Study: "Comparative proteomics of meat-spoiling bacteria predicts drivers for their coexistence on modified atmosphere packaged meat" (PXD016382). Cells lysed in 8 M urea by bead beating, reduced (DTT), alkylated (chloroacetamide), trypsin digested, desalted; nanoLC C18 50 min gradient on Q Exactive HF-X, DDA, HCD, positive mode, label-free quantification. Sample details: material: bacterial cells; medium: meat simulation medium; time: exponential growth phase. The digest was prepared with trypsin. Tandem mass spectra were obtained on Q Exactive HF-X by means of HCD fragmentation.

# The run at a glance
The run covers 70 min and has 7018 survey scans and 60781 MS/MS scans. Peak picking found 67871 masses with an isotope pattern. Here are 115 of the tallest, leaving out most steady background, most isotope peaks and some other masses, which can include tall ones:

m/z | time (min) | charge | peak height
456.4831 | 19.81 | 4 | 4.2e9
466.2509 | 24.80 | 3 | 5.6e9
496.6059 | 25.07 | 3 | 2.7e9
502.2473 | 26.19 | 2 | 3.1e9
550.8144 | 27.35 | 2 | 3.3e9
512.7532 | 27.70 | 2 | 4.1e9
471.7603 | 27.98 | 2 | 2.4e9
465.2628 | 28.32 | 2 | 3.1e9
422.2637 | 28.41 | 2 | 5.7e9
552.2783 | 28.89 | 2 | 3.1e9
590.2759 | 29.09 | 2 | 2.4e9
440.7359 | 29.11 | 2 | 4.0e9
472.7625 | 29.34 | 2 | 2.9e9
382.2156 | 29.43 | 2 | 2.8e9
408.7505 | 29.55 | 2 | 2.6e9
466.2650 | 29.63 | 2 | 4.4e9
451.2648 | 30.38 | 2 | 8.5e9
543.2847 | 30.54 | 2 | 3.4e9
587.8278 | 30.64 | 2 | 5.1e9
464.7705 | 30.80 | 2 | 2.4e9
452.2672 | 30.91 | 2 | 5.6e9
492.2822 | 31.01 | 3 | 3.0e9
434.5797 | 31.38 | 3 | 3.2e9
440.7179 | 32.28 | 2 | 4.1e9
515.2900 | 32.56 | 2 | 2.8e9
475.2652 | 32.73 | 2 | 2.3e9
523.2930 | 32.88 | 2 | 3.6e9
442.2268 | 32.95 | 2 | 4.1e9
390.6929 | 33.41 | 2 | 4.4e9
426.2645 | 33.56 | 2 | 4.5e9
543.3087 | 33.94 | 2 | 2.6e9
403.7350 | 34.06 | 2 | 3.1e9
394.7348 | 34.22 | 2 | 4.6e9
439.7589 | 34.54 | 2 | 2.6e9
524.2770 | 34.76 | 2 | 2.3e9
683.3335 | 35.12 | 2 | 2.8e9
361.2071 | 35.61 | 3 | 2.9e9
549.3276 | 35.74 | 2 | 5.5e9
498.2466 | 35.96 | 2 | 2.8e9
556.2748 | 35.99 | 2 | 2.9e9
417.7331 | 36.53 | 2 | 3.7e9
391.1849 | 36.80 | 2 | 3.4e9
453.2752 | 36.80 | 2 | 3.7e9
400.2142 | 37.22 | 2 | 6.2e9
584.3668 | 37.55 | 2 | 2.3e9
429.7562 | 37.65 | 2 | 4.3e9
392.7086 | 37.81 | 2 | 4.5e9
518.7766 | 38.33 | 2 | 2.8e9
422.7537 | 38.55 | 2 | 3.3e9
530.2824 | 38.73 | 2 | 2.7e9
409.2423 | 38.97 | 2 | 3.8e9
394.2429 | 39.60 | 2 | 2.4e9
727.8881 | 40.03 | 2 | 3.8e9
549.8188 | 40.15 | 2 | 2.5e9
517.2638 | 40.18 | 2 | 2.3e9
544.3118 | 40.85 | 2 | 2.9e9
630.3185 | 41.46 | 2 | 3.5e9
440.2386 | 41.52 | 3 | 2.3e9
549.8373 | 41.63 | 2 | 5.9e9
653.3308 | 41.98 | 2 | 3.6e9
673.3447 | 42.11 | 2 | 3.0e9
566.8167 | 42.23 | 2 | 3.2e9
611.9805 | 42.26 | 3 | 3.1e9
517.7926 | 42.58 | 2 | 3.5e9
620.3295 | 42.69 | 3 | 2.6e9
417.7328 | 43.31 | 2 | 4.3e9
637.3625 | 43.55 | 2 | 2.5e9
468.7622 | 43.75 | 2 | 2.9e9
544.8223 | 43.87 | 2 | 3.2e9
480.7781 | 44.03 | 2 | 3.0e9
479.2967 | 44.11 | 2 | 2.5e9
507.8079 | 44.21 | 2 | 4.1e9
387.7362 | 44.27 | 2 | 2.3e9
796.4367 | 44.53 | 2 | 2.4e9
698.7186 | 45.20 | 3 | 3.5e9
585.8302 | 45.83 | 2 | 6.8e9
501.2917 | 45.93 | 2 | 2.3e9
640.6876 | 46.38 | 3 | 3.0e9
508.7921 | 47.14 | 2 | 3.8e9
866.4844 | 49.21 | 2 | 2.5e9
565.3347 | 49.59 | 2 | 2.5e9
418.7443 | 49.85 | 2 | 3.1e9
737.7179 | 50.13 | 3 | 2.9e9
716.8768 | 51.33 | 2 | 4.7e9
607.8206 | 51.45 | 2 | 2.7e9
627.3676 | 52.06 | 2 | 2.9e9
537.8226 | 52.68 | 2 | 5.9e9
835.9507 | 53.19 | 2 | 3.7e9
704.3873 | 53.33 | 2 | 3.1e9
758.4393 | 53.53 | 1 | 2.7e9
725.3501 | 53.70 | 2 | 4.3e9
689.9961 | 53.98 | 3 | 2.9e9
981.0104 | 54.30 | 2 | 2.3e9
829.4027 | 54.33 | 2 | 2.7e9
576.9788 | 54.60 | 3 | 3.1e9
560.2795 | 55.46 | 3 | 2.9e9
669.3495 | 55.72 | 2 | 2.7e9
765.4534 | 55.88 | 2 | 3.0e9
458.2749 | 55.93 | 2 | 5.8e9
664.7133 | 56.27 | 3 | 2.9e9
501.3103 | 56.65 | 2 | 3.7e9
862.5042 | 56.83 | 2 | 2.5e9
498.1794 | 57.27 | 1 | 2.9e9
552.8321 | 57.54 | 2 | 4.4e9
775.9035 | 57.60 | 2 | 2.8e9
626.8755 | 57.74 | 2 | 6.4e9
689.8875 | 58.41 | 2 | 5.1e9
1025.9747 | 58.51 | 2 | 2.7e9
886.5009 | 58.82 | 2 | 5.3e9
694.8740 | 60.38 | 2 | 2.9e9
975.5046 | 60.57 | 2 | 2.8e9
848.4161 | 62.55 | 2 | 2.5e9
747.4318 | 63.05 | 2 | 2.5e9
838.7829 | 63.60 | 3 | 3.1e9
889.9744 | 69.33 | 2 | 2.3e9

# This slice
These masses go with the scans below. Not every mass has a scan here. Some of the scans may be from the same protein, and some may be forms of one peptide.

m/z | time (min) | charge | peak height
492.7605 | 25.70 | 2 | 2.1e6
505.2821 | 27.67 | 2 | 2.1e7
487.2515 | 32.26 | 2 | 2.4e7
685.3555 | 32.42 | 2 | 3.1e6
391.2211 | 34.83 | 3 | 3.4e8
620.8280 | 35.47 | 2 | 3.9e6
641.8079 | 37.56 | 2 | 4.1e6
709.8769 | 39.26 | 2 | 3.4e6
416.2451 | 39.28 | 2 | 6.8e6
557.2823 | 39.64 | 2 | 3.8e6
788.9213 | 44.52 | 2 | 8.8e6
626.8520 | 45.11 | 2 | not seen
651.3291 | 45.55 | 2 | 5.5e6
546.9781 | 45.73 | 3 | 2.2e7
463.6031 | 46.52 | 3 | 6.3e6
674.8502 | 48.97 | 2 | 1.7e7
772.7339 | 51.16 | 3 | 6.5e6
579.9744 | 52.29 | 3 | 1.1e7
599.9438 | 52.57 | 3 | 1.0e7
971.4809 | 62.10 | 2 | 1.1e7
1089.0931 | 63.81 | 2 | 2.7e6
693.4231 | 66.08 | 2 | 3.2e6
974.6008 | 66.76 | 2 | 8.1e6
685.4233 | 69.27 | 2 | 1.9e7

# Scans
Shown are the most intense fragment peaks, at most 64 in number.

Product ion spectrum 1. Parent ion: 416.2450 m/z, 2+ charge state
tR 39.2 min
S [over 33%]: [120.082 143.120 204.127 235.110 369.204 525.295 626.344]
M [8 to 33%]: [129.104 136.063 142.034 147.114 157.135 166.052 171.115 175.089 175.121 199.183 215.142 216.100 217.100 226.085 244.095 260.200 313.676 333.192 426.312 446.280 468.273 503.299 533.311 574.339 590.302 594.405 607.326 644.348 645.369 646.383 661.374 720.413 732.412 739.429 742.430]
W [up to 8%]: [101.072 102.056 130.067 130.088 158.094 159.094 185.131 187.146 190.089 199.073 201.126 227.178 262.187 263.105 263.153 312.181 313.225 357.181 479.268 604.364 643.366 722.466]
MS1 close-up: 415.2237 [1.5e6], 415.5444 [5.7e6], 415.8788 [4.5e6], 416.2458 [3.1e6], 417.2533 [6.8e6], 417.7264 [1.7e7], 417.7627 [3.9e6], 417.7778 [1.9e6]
Top candidate: VAQSWLK
How sure: secure, 99%
Source protein: Plasmid recombination protein (KIJ07_04660, A0ABS7V3U8)
Annotated peaks: 147.114: y1, 260.200: y2, 446.280: y3, 533.311: y4, 661.374: y5, 732.412: y6, 171.115: b2, 129.104: y1-18, 130.088: y1-17, 643.366: y5-18, 644.348: y5-17, 143.120: a2, 101.072: immonium Q, 159.094: immonium W

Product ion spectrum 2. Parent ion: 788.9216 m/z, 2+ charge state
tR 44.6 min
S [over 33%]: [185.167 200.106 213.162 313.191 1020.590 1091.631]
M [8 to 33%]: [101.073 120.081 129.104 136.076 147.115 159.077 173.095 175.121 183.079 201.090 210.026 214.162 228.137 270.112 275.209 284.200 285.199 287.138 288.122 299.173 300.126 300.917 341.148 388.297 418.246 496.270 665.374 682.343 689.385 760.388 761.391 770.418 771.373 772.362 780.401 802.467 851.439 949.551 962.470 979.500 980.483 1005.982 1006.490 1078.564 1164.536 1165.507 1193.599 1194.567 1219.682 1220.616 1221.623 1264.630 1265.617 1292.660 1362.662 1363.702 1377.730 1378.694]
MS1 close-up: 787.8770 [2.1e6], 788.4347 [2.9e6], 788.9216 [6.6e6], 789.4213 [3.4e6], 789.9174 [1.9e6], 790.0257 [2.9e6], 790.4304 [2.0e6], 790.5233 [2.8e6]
Top candidate: AQLADVQADYQNLK
How sure: probable, 90%
Source protein: Plasmid recombination protein (KIJ07_04660, A0ABS7V3U8)
Annotated peaks: 147.115: y1, 665.374: y5, 780.401: y6, 851.439: y7, 979.500: y8, 1078.564: y9, 1193.599: y10, 1264.630: y11, 1377.730: y12, 200.106: b2, 313.191: b3, 129.104: y1-18, 962.470: y8-17, 183.079: b2-17, 285.199: a3, 101.073: immonium Q, 136.076: immonium Y

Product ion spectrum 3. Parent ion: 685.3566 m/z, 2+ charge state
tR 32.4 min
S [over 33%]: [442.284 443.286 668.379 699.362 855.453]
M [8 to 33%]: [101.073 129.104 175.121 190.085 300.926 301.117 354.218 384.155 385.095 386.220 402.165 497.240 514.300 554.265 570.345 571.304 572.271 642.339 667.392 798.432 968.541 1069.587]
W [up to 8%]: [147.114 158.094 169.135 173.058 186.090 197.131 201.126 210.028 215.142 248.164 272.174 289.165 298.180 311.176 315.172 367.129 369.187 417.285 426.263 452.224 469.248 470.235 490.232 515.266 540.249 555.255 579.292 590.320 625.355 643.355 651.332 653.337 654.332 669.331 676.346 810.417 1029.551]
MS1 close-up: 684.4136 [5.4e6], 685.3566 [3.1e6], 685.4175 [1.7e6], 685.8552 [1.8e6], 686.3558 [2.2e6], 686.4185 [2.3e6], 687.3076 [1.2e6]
Top candidate: DGQTLGVGAGQPNR
How sure: secure, 99%
Source protein: Bifunctional purine biosynthesis protein PurH (purH, A0AB35FZ29)
Annotated peaks: 175.121: y1, 289.165: y2, 386.220: y3, 571.304: y5, 642.339: y6, 699.362: y7, 798.432: y8, 855.453: y9, 968.541: y10, 1069.587: y11, 173.058: b2, 301.117: b3, 402.165: b4, 572.271: b6, 158.094: y1-17, 590.320: y12-18^2+, 384.155: b4-18, 497.240: b5-18, 554.265: b6-18, 653.337: b7-18, 676.346: precursor-18^2+, 186.090: internal GQ, 197.131: internal TL-18, 215.142: internal TL, 101.073: immonium Q

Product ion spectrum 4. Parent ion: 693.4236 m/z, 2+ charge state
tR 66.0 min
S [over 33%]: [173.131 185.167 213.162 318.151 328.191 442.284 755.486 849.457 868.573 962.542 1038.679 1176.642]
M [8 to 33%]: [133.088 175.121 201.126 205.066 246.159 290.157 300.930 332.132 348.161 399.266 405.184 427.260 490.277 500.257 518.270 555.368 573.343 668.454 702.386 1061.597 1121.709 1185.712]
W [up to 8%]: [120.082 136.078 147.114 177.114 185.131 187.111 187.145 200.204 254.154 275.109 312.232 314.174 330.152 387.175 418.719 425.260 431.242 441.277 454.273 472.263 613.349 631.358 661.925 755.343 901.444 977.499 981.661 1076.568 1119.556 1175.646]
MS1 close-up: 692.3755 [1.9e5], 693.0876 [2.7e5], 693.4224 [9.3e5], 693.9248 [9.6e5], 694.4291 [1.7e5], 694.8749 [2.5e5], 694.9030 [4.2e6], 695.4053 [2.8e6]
Top candidate: TVM[+15.9949]GILSLLPGLR
How sure: secure, 99%
Source protein: Riboflavin biosynthesis protein RibT (KII88_07660, A0AB35G0T4)
Annotated peaks: 175.121: y1, 442.284: y4, 555.368: y5, 668.454: y6, 755.486: y7, 868.573: y8, 981.661: y9, 1038.679: y10, 1185.712: y11, 201.126: b2, 348.161: b3, 405.184: b4, 518.270: b5, 631.358: b6, 425.260: y4-17, 330.152: b3-18, 387.175: b4-18, 454.273: b5-64, 500.257: b5-18, 613.349: b6-18, 173.131: a2, 490.277: a5, 205.066: internal M[+15.9949]G, 318.151: internal M[+15.9949]GI

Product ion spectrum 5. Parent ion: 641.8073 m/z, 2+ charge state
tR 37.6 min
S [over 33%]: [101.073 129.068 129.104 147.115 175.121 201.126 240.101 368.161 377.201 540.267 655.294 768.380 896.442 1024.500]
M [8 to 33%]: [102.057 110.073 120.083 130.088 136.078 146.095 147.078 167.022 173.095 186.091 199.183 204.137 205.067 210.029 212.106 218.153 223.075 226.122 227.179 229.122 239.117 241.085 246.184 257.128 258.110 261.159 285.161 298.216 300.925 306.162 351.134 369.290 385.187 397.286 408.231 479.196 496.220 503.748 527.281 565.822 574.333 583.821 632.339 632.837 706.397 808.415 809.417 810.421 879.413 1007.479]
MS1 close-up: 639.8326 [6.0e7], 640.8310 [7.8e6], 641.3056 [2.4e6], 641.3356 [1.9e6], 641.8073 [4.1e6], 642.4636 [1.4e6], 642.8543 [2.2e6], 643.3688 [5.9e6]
Top candidate: EQQQLDYAMR picked at isotope +1
How sure: secure, 99%
Source protein: Plasmid recombination protein (KIJ07_04660, A0ABS7V3U8)
Annotated peaks: 175.121: y1, 306.162: y2, 377.201: y3, 540.267: y4, 655.294: y5, 768.380: y6, 896.442: y7, 1024.500: y8, 258.110: b2, 879.413: y7-17, 1007.479: y8-17, 503.748: y8-18^2+, 240.101: b2-18, 241.085: b2-17, 368.161: b3-18, 496.220: b4-18, 102.057: a1, 201.126: internal LD-28, 229.122: internal LD, 257.128: internal QQ, 385.187: internal QQQ, 101.073: immonium Q, 136.078: immonium Y

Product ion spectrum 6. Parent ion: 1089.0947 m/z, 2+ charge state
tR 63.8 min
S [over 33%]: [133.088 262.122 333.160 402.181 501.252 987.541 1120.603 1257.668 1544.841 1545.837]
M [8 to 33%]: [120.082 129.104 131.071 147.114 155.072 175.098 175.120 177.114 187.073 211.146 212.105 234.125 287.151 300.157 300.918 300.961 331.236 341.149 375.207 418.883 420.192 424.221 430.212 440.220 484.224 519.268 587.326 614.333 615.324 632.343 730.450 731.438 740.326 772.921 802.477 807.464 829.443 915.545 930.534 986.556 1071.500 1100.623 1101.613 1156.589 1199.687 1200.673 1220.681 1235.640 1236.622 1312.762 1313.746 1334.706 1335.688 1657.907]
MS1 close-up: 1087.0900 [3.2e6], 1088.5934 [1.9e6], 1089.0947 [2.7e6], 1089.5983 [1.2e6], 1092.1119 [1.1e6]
Top candidate: NFASVLPIVDPTDYGVVIEK picked at isotope +1
How sure: probable, 90%
Source protein: Bifunctional purine biosynthesis protein PurH (purH, A0AB35FZ29)
Annotated peaks: 147.114: y1, 807.464: y7, 1120.603: y10, 1235.640: y11, 1334.706: y12, 1544.841: y14, 772.921: y14^2+, 1657.907: y15, 262.122: b2, 333.160: b3, 420.192: b4, 519.268: b5, 632.343: b6, 129.104: y1-18, 402.181: b4-18, 501.252: b5-18, 614.333: b6-18, 615.324: b6-17, 234.125: a2, 120.082: immonium F, 1545.837: y14 M+1

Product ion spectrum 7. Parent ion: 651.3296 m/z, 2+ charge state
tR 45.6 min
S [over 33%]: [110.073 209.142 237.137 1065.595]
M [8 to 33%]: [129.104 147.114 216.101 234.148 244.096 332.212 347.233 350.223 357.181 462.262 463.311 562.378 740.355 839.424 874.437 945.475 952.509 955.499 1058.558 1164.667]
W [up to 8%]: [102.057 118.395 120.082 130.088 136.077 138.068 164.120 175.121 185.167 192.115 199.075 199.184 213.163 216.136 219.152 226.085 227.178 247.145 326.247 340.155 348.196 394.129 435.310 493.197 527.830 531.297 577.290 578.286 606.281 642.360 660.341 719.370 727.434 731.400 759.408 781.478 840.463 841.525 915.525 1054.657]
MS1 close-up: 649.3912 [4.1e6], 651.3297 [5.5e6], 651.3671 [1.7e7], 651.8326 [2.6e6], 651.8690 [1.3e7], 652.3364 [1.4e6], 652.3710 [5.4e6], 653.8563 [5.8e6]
Top candidate: NELADVEENIR
How sure: secure, 99%
Source protein: a variant or close relative of Plasmid recombination protein (KIJ07_04660, A0ABS7V3U8)
Annotated peaks: 175.121: y1, 531.297: y4, 660.341: y5, 759.408: y6, 874.437: y7, 945.475: y8, 1058.558: y9, 244.096: b2, 357.181: b3, 226.085: b2-18, 340.155: b3-17, 216.101: a2, 102.057: immonium E
Looks chimeric with: HVLIVYDDLSK (2+), giving 147.114: y1, 234.148: y2, 237.137: b2, 347.233: y3, 350.223: b3, 462.262: y4, 463.311: b4, 562.378: b5, 577.290: y5, 740.355: y6, 839.424: y7, 952.509: y8, 955.499: b8, 1065.595: y9, 1164.667: y10

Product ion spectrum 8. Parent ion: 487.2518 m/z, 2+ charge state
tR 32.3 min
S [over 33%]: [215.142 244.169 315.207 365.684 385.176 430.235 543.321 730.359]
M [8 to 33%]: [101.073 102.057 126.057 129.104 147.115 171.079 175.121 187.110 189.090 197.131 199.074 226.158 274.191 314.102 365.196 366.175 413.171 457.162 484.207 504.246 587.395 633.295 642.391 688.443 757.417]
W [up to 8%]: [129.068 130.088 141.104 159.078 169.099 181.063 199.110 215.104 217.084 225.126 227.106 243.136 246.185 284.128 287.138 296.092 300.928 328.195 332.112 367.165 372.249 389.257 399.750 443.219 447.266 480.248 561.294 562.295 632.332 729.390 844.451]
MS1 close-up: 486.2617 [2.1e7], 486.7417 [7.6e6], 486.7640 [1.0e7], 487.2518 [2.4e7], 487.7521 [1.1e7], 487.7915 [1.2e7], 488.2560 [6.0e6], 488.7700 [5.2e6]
Top candidate: ESDVIDAPK
How sure: secure, 99%
Source protein: DNA polymerase III polC-type (KII88_06850, A0AB35FZZ8)
Annotated peaks: 147.115: y1, 244.169: y2, 315.207: y3, 430.235: y4, 543.321: y5, 642.391: y6, 757.417: y7, 844.451: y8, 217.084: b2, 332.112: b3, 129.104: y1-18, 130.088: y1-17, 226.158: y2-18, 199.074: b2-18, 314.102: b3-18, 413.171: b4-18, 102.057: a1, 189.090: a2, 141.104: internal AP-28, 169.099: internal AP, 187.110: internal DV-28, 215.104: internal DV, 284.128: internal DAP, 443.219: internal DVID
Looks chimeric with: TGQTVVITR (2+), giving 159.078: b2, 175.121: y1, 287.138: b3, 389.257: y3, 587.395: y5, 688.443: y6

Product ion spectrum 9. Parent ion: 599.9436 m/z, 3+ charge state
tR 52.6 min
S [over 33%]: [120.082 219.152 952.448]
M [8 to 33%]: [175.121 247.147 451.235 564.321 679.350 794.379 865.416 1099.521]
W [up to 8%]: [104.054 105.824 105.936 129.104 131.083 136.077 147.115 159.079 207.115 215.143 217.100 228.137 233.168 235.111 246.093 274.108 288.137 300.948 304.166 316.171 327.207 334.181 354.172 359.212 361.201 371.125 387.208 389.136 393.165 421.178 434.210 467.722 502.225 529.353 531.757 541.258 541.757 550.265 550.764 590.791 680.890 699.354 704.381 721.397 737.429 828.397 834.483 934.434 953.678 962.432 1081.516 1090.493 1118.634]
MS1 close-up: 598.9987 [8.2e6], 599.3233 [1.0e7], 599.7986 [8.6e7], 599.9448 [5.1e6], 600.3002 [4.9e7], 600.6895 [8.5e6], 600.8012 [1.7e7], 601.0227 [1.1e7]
Top candidate: MNFIAMDFETANHEK
How sure: favoured, 75%
Source protein: DNA polymerase III polC-type (KII88_06850, A0AB35FZZ8), if the peptide is right
Annotated peaks: 147.115: y1, 207.115: y3^2+, 699.354: y6, 828.397: y7, 1090.493: y9, 246.093: b2, 393.165: b3, 129.104: y1-18, 104.054: immonium M, 120.082: immonium F
Looks chimeric with: VFSADDIFER (2+), giving 175.121: y1, 247.147: b2, 304.166: y2, 334.181: b3, 451.235: y3, 564.321: y4, 679.350: y5, 794.379: y6, 865.416: y7, 952.448: y8, 1099.521: y9

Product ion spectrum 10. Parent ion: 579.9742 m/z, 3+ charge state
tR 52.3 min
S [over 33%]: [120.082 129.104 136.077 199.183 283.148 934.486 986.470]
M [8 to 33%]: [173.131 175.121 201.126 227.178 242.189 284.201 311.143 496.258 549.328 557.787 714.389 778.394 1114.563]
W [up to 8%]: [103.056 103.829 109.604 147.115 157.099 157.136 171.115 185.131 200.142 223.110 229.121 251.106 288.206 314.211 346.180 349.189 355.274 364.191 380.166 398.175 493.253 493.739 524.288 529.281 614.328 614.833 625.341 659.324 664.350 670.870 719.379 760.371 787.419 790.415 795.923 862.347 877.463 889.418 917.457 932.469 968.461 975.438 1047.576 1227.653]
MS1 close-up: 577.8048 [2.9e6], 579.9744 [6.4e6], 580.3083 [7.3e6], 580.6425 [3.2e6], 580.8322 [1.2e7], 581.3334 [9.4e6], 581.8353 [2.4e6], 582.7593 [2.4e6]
Top candidate: FYSLIKPETYFSSR
How sure: secure, 99%
Source protein: DNA polymerase III polC-type (KII88_06850, A0AB35FZZ8)
Annotated peaks: 175.121: y1, 349.189: y3, 496.258: y4, 659.324: y5, 760.371: y6, 889.418: y7, 986.470: y8, 493.739: y8^2+, 1114.563: y9, 557.787: y9^2+, 1227.653: y10, 614.328: y10^2+, 670.870: y11^2+, 714.389: y12^2+, 795.923: y13^2+, 311.143: b2, 398.175: b3, 968.461: y8-18, 380.166: b3-18, 493.253: b4-18, 283.148: a2, 173.131: internal SL-28, 201.126: internal SL, 223.110: internal YS-28, 242.189: internal IK, 251.106: internal YS, 314.211: internal SLI, 346.180: internal YSL-18, 355.274: internal LIK, 364.191: internal YSL, 120.082: immonium F, 136.077: immonium Y, 614.833: y10^2+ M+1
Looks chimeric with: LIGVNDNFLR (2+), giving 227.178: b2, 284.201: b3, 288.206: y2, 664.350: y5, 778.394: y6, 877.463: y7, 934.486: y8, 1047.576: y9

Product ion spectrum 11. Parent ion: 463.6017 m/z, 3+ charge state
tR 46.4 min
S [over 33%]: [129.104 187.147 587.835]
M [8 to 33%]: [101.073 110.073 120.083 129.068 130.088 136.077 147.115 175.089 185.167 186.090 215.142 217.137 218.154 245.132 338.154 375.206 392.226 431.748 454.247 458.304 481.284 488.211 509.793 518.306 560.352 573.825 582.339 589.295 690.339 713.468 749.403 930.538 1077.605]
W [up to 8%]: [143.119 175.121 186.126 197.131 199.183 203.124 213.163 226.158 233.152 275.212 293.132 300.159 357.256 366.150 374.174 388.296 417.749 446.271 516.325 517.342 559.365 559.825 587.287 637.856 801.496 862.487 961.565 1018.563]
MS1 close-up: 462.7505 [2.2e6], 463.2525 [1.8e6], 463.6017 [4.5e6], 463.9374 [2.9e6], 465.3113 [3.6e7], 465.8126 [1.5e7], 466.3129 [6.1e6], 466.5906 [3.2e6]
Top candidate: TLPFENVAEIKK
How sure: secure, 99%
Source protein: Plasmid recombination protein (KIJ07_04660, A0ABS7V3U8)
Annotated peaks: 147.115: y1, 275.212: y2, 388.296: y3, 517.342: y4, 801.496: y7, 930.538: y8, 1077.605: y9, 587.835: y10^2+, 392.226: y10^3+, 215.142: b2, 129.104: y1-18, 130.088: y1-17, 197.131: b2-18, 187.147: a2, 300.159: internal VAE, 374.174: internal PFE, 587.287: internal PFENV, 120.083: immonium F

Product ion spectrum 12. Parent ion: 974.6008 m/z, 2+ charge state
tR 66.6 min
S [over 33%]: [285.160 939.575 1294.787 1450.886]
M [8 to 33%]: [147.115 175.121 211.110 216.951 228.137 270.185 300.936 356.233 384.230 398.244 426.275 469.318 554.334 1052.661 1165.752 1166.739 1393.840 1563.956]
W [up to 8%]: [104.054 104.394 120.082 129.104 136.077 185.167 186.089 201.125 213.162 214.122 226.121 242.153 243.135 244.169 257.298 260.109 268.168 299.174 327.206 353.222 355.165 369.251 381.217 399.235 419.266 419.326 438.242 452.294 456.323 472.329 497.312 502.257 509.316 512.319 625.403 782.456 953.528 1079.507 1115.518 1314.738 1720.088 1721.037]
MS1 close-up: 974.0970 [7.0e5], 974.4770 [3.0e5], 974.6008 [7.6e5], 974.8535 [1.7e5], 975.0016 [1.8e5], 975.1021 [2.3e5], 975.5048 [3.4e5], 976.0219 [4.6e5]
Top candidate: VQGVLGVELLPQEIALIR picked at isotope +1
How sure: secure, 99%
Source protein: Riboflavin biosynthesis protein RibT (KII88_07660, A0AB35G0T4)
Annotated peaks: 175.121: y1, 472.329: y4, 939.575: y8, 1052.661: y9, 1165.752: y10, 1294.787: y11, 1393.840: y12, 1450.886: y13, 1563.956: y14, 1720.088: y16, 228.137: b2, 285.160: b3, 384.230: b4, 497.312: b5, 554.334: b6, 782.456: b8, 211.110: b2-17, 356.233: a4, 469.318: a5, 185.167: internal VL-28, 186.089: internal QG, 213.162: internal VL, 226.121: internal PQ, 270.185: internal GVL, 327.206: internal GVLG, 355.165: internal PQE, 398.244: internal QGVL, 452.294: internal LLPQ

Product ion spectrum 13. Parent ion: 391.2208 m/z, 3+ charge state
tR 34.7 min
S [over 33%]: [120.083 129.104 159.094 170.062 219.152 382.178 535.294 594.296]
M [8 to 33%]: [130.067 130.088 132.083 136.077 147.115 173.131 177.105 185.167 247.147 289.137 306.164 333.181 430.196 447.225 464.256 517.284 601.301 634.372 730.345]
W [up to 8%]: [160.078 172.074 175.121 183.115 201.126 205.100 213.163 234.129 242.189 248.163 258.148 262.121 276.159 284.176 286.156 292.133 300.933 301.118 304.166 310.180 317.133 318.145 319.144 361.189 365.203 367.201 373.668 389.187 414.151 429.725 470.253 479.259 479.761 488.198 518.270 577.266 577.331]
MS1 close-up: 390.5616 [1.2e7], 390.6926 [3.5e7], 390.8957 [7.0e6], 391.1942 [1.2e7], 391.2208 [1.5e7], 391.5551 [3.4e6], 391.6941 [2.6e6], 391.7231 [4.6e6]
Top candidate: TVLKPDDLDR
How sure: probable, 90%
Source protein: Plasmid recombination protein (KIJ07_04660, A0ABS7V3U8)
Annotated peaks: 175.121: y1, 730.345: y6, 429.725: y7^2+, 201.126: b2, 183.115: b2-18, 173.131: a2

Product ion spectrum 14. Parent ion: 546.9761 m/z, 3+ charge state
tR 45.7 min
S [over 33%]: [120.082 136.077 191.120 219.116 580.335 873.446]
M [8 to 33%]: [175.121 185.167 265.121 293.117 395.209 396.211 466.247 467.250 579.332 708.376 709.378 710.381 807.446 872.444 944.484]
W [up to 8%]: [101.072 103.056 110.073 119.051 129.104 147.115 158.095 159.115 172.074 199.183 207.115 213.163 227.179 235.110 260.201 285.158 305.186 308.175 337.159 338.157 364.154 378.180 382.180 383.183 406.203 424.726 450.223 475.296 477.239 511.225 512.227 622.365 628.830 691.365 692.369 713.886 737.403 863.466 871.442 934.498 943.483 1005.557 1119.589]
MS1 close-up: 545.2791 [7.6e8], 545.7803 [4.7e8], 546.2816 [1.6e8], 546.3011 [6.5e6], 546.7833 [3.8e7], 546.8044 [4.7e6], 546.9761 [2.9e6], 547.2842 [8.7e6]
Top candidate: LVVAHNAAFDNNILK
How sure: secure, 99%
Source protein: DNA polymerase III polC-type (KII88_06850, A0AB35FZZ8)
Annotated peaks: 147.115: y1, 260.201: y2, 863.466: y7, 934.498: y8, 1005.557: y9, 1119.589: y10, 628.830: y11^2+, 713.886: y13^2+, 213.163: b2, 129.104: y1-18, 185.167: a2, 110.073: immonium H, 120.082: immonium F

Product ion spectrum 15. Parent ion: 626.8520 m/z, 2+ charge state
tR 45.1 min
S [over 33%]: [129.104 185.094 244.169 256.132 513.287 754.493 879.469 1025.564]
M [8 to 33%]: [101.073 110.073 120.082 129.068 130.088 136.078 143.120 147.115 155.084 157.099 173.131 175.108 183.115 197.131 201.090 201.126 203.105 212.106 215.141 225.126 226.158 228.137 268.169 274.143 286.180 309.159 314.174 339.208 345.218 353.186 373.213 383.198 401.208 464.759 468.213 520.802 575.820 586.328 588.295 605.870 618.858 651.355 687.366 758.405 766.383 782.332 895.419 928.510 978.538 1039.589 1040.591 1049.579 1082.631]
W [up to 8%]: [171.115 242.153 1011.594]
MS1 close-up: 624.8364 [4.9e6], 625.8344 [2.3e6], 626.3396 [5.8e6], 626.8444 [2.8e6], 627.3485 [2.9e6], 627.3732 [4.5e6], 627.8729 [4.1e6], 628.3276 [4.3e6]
Top candidate: GAVPGLAVHFER
How sure: secure, 99%
Source protein: Plasmid recombination protein (KIJ07_04660, A0ABS7V3U8)
Annotated peaks: 588.295: y4, 687.366: y5, 758.405: y6, 928.510: y8, 464.759: y8^2+, 1025.564: y9, 513.287: y9^2+, 129.068: b2, 228.137: b3, 101.073: a2, 242.153: internal GLA, 268.169: internal AVP, 339.208: internal PGLA, 110.073: immonium H, 120.082: immonium F
Looks chimeric with: TTAVLDANFATK (2+), giving 147.115: y1, 203.105: b2, 274.143: b3, 373.213: b4, 651.355: y6, 766.383: y7, 879.469: y8, 978.538: y9, 1049.579: y10

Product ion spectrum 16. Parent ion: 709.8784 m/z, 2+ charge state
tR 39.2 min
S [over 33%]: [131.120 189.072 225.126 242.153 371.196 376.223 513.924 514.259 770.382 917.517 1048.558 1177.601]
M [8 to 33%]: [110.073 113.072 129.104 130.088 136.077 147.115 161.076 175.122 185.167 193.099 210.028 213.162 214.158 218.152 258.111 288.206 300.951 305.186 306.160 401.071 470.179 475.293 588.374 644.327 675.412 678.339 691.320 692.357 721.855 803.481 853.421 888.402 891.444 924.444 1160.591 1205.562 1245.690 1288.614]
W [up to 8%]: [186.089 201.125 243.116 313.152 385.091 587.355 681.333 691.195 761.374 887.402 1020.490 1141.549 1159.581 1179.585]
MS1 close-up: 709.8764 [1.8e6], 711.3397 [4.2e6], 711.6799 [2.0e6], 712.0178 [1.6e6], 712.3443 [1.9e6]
Top candidate: LQEMNQSIVASAK
How sure: secure, 99%
Source protein: ABC transporter permease (KII88_06615, A0AB35G0H7)
Annotated peaks: 147.115: y1, 218.152: y2, 305.186: y3, 376.223: y4, 475.293: y5, 588.374: y6, 675.412: y7, 917.517: y9, 1048.558: y10, 1177.601: y11, 242.153: b2, 371.196: b3, 129.104: y1-18, 130.088: y1-17, 201.125: y2-17, 1159.581: y11-18, 644.327: y12-18^2+, 225.126: b2-17, 214.158: a2, 185.167: internal IV-28, 213.162: internal IV, 258.111: internal QE, 1160.591: y11-18 M+1

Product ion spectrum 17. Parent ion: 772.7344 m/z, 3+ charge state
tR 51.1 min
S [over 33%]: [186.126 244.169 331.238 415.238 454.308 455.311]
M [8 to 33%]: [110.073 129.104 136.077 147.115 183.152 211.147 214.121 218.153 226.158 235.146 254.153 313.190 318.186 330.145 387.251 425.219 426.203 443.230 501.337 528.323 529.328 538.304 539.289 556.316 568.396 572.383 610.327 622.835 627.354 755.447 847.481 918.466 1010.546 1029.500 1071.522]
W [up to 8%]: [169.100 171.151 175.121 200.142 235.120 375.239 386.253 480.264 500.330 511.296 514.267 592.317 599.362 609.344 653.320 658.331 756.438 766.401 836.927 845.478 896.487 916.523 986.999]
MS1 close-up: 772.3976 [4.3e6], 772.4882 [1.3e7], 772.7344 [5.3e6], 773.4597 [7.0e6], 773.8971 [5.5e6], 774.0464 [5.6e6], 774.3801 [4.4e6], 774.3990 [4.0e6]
Top candidate: GTLAHYGIEEPHYMLLDTVR picked at isotope +1
How sure: probable, 90%
Source protein: DNA polymerase III polC-type (KII88_06850, A0AB35FZZ8)
Annotated peaks: 175.121: y1, 375.239: y3, 847.481: y7, 1010.546: y8, 622.835: y10^2+, 836.927: y14^2+, 918.466: y15^2+, 986.999: y16^2+, 480.264: b5, 1071.522: b10, 653.320: b12^2+, 415.238: y7-18^2+, 254.153: b3-18, 244.169: a3, 766.401: precursor-18^3+, 110.073: immonium H, 136.077: immonium Y

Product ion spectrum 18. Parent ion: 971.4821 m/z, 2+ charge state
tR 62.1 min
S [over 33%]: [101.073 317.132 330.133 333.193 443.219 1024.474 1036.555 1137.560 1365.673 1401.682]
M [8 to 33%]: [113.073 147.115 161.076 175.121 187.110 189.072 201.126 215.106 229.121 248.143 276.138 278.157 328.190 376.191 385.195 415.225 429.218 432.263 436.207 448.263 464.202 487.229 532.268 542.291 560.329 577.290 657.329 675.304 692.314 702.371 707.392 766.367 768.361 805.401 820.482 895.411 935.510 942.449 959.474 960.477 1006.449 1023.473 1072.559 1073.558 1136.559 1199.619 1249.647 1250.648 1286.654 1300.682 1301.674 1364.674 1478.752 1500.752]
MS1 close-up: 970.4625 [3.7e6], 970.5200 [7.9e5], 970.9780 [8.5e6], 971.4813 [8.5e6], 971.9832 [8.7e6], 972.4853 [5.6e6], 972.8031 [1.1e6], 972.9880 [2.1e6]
Top candidate: GMQFLDLIQEGNM[+15.9949]GLMK picked at isotope +1
How sure: probable, 90%
Source protein: RNA polymerase sigma factor SigA (rpoD, A0AB35G0F0)
Annotated peaks: 147.115: y1, 278.157: y2, 448.263: y4, 766.367: y7, 895.411: y8, 1023.473: y9, 1136.559: y10, 1249.647: y11, 1364.674: y12, 189.072: b2, 317.132: b3, 464.202: b4, 577.290: b5, 692.314: b6, 805.401: b7, 702.371: y7-64, 959.474: y9-64, 1006.449: y9-17, 1072.559: y10-64, 1300.682: y12-64, 161.076: a2, 436.207: a4, 376.191: internal FLD, 101.073: immonium Q, 960.477: y9-64 M+1, 1024.474: y9 M+1, 1073.558: y10-64 M+1, 1137.560: y10 M+1, 1250.648: y11 M+1, 1301.674: y12-64 M+1, 1365.673: y12 M+1
Looks chimeric with: DVDLVDSYTDIFQVGTR (2+), giving 175.121: y1, 215.106: b2, 330.133: b3, 333.193: y3, 432.263: y4, 443.219: b4, 542.291: b5, 707.392: y6, 820.482: y7, 935.510: y8, 1036.555: y9, 1199.619: y10, 1286.654: y11, 1401.682: y12, 1500.752: y13

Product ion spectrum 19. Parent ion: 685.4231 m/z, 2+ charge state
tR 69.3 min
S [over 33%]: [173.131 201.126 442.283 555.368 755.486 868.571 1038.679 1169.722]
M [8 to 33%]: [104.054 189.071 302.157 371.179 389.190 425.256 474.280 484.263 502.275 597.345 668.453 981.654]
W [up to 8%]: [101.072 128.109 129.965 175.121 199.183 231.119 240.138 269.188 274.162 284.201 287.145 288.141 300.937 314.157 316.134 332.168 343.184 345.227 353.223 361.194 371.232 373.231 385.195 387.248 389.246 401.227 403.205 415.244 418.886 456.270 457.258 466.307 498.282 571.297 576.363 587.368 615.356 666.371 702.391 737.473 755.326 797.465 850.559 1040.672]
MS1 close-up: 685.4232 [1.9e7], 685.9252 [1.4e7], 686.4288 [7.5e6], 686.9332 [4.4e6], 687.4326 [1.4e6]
Against scan 4, the neutral mass is about 16.00 Da lighter. The peaks in common include that scan's y1, y4, y5, y6, y7, y8, y9 and y10. Moved by the same mass: that scan's b3 to 332.168, b4 to 389.190, b5 to 502.275, b6 to 615.356, y11 to 1169.722.
Top candidate: TVMGILSLLPGLR
How sure: secure, 99%
Source protein: Riboflavin biosynthesis protein RibT (KII88_07660, A0AB35G0T4)
Annotated peaks: 175.121: y1, 345.227: y3, 442.283: y4, 555.368: y5, 668.453: y6, 755.486: y7, 868.571: y8, 981.654: y9, 1038.679: y10, 1169.722: y11, 201.126: b2, 332.168: b3, 389.190: b4, 502.275: b5, 615.356: b6, 702.391: b7, 425.256: y4-17, 737.473: y7-18, 850.559: y8-18, 576.363: y11-18^2+, 314.157: b3-18, 371.179: b4-18, 484.263: b5-18, 597.345: b6-18, 797.465: b8-18, 173.131: a2, 361.194: a4, 474.280: a5, 587.368: a6, 189.071: internal MG, 231.119: internal VM, 284.201: internal GIL, 288.141: internal VMG, 302.157: internal MGI, 371.232: internal GILS, 401.227: internal VMGI, 415.244: internal MGIL, 104.054: immonium M

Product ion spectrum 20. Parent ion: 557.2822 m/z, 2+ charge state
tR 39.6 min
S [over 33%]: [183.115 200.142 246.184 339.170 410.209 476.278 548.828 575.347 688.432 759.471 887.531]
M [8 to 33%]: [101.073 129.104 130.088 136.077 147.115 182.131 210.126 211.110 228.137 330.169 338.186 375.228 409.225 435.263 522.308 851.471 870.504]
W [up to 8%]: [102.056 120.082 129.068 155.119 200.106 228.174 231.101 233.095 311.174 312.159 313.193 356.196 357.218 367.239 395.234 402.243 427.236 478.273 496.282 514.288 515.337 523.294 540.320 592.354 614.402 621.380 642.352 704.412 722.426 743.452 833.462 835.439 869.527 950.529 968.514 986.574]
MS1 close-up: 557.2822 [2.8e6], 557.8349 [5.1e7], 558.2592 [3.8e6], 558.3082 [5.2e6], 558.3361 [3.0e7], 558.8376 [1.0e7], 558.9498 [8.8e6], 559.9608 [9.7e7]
Top candidate: unknown

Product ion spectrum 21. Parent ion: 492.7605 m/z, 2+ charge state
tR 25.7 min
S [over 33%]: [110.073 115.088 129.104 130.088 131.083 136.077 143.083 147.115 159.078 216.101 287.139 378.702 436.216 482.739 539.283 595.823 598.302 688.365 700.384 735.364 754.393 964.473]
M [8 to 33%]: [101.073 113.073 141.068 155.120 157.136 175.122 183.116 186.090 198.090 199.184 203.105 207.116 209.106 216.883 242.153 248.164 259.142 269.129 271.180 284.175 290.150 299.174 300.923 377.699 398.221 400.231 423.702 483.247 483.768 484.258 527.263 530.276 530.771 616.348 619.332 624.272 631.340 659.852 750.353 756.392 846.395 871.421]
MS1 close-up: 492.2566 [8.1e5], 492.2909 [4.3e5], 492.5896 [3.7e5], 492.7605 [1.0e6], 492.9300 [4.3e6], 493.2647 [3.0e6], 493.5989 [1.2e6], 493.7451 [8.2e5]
Top candidate: LDHEEITK
How sure: secure, 99%
Source protein: a variant or close relative of Plasmid recombination protein (KIJ07_04660, A0ABS7V3U8)
Annotated peaks: 147.115: y1, 248.164: y2, 619.332: y5, 756.392: y6, 378.702: y6^2+, 871.421: y7, 436.216: y7^2+, 624.272: b5, 129.104: y1-18, 130.088: y1-17, 110.073: immonium H
Looks chimeric with: TGGAILTQHAENHK (3+), giving 159.078: b2, 216.101: b3, 284.175: y2, 287.139: b4, 398.221: y3, 527.263: y4, 598.302: y5, 735.364: y6, 964.473: y8

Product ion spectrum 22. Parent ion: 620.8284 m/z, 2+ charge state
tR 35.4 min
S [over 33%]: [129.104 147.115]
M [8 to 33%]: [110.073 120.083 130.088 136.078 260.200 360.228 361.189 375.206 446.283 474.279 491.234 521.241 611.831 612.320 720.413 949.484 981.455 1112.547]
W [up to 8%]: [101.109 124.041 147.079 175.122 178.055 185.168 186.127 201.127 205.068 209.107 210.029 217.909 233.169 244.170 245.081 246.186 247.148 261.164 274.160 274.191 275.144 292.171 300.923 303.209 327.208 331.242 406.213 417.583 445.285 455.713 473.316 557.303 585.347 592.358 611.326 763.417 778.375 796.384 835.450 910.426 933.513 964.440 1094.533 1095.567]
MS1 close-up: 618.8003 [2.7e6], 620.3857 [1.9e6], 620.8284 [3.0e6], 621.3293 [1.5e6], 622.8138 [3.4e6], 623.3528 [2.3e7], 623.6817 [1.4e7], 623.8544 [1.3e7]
Top candidate: KYNDQFNALK
How sure: secure, 99%
Source protein: Plasmid recombination protein (KIJ07_04660, A0ABS7V3U8)
Annotated peaks: 147.115: y1, 260.200: y2, 331.242: y3, 445.285: y4, 592.358: y5, 720.413: y6, 835.450: y7, 949.484: y8, 1112.547: y9, 292.171: b2, 406.213: b3, 521.241: b4, 796.384: b6, 910.426: b7, 455.713: b7^2+, 981.455: b8, 491.234: b8^2+, 1094.533: b9, 129.104: y1-18, 130.088: y1-17, 274.160: b2-18, 275.144: b2-17, 778.375: b6-18, 964.440: b8-17, 101.109: a1, 611.831: precursor-18^2+, 612.320: precursor-17^2+, 120.083: immonium F, 136.078: immonium Y

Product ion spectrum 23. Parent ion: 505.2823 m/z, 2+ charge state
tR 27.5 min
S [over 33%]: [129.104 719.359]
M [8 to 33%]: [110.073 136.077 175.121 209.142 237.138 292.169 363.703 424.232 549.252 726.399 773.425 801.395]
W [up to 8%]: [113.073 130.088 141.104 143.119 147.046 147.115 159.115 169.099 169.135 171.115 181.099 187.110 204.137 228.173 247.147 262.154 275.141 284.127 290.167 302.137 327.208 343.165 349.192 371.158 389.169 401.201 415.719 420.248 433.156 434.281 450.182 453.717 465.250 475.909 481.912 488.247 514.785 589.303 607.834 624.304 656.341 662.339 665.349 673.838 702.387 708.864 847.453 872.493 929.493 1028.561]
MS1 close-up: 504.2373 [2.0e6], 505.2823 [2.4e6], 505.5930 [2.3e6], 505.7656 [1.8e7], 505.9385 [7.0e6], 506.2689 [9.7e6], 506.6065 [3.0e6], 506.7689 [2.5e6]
Top candidate: HVALTPESR
How sure: secure, 99%
Source protein: Riboflavin biosynthesis protein RibT (KII88_07660, A0AB35G0T4)
Annotated peaks: 175.121: y1, 262.154: y2, 488.247: y4, 589.303: y5, 702.387: y6, 773.425: y7, 872.493: y8, 237.138: b2, 290.167: b3-18, 209.142: a2, 110.073: immonium H

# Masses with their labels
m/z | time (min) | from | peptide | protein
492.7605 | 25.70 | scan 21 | LDHEEITK | a variant or close relative of Plasmid recombination protein (A0ABS7V3U8)
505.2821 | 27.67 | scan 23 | HVALTPESR | Riboflavin biosynthesis protein RibT (A0AB35G0T4)
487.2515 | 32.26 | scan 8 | ESDVIDAPK | DNA polymerase III polC-type (A0AB35FZZ8)
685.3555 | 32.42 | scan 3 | DGQTLGVGAGQPNR | purH
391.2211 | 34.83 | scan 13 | TVLKPDDLDR | Plasmid recombination protein (A0ABS7V3U8)
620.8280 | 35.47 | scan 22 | KYNDQFNALK | Plasmid recombination protein (A0ABS7V3U8)
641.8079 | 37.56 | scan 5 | EQQQLDYAMR picked at isotope +1 | Plasmid recombination protein (A0ABS7V3U8)
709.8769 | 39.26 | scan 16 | LQEMNQSIVASAK | ABC transporter permease (A0AB35G0H7)
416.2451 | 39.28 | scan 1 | VAQSWLK | Plasmid recombination protein (A0ABS7V3U8)
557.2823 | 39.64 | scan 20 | unassigned | -
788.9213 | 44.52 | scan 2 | AQLADVQADYQNLK | Plasmid recombination protein (A0ABS7V3U8)
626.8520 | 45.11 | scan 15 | GAVPGLAVHFER | Plasmid recombination protein (A0ABS7V3U8)
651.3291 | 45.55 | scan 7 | NELADVEENIR | a variant or close relative of Plasmid recombination protein (A0ABS7V3U8)
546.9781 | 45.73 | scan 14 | LVVAHNAAFDNNILK | DNA polymerase III polC-type (A0AB35FZZ8)
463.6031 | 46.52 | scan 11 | TLPFENVAEIKK | Plasmid recombination protein (A0ABS7V3U8)
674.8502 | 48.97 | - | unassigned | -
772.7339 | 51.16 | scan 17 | GTLAHYGIEEPHYMLLDTVR picked at isotope +1 | DNA polymerase III polC-type (A0AB35FZZ8)
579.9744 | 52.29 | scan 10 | FYSLIKPETYFSSR | DNA polymerase III polC-type (A0AB35FZZ8)
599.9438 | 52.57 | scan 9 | MNFIAMDFETANHEK (uncertain) | DNA polymerase III polC-type (A0AB35FZZ8), if the peptide is right
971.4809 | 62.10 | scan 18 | GMQFLDLIQEGNM[+15.9949]GLMK picked at isotope +1 | rpoD
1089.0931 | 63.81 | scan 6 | NFASVLPIVDPTDYGVVIEK picked at isotope +1 | purH
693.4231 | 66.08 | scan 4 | TVM[+15.9949]GILSLLPGLR | Riboflavin biosynthesis protein RibT (A0AB35G0T4)
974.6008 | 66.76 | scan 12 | VQGVLGVELLPQEIALIR picked at isotope +1 | Riboflavin biosynthesis protein RibT (A0AB35G0T4)
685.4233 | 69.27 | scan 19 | TVMGILSLLPGLR | Riboflavin biosynthesis protein RibT (A0AB35G0T4)

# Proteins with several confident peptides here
- Scans 1, 2, 5, 7, 11, 13, 15, 21 and 22: 9 peptides of Plasmid recombination protein (KIJ07_04660, A0ABS7V3U8) or of its close relatives.
- Scans 3 and 6: 2 peptides of Bifunctional purine biosynthesis protein PurH (purH, A0AB35FZ29). These scans cover residues 136-155 and 417-430 of its 508 residues.
- Scans 4, 12, 19 and 23: 3 peptides of Riboflavin biosynthesis protein RibT (KII88_07660, A0AB35G0T4). These scans cover residues 12-24 and 53-79 of its 122 residues.
- Scans 8, 10, 14 and 17: 4 peptides of DNA polymerase III polC-type (KII88_06850, A0AB35FZZ8). These scans cover residues 35-48, 57-65 and 82-116 of its 177 residues. Scan 9 may belong here too.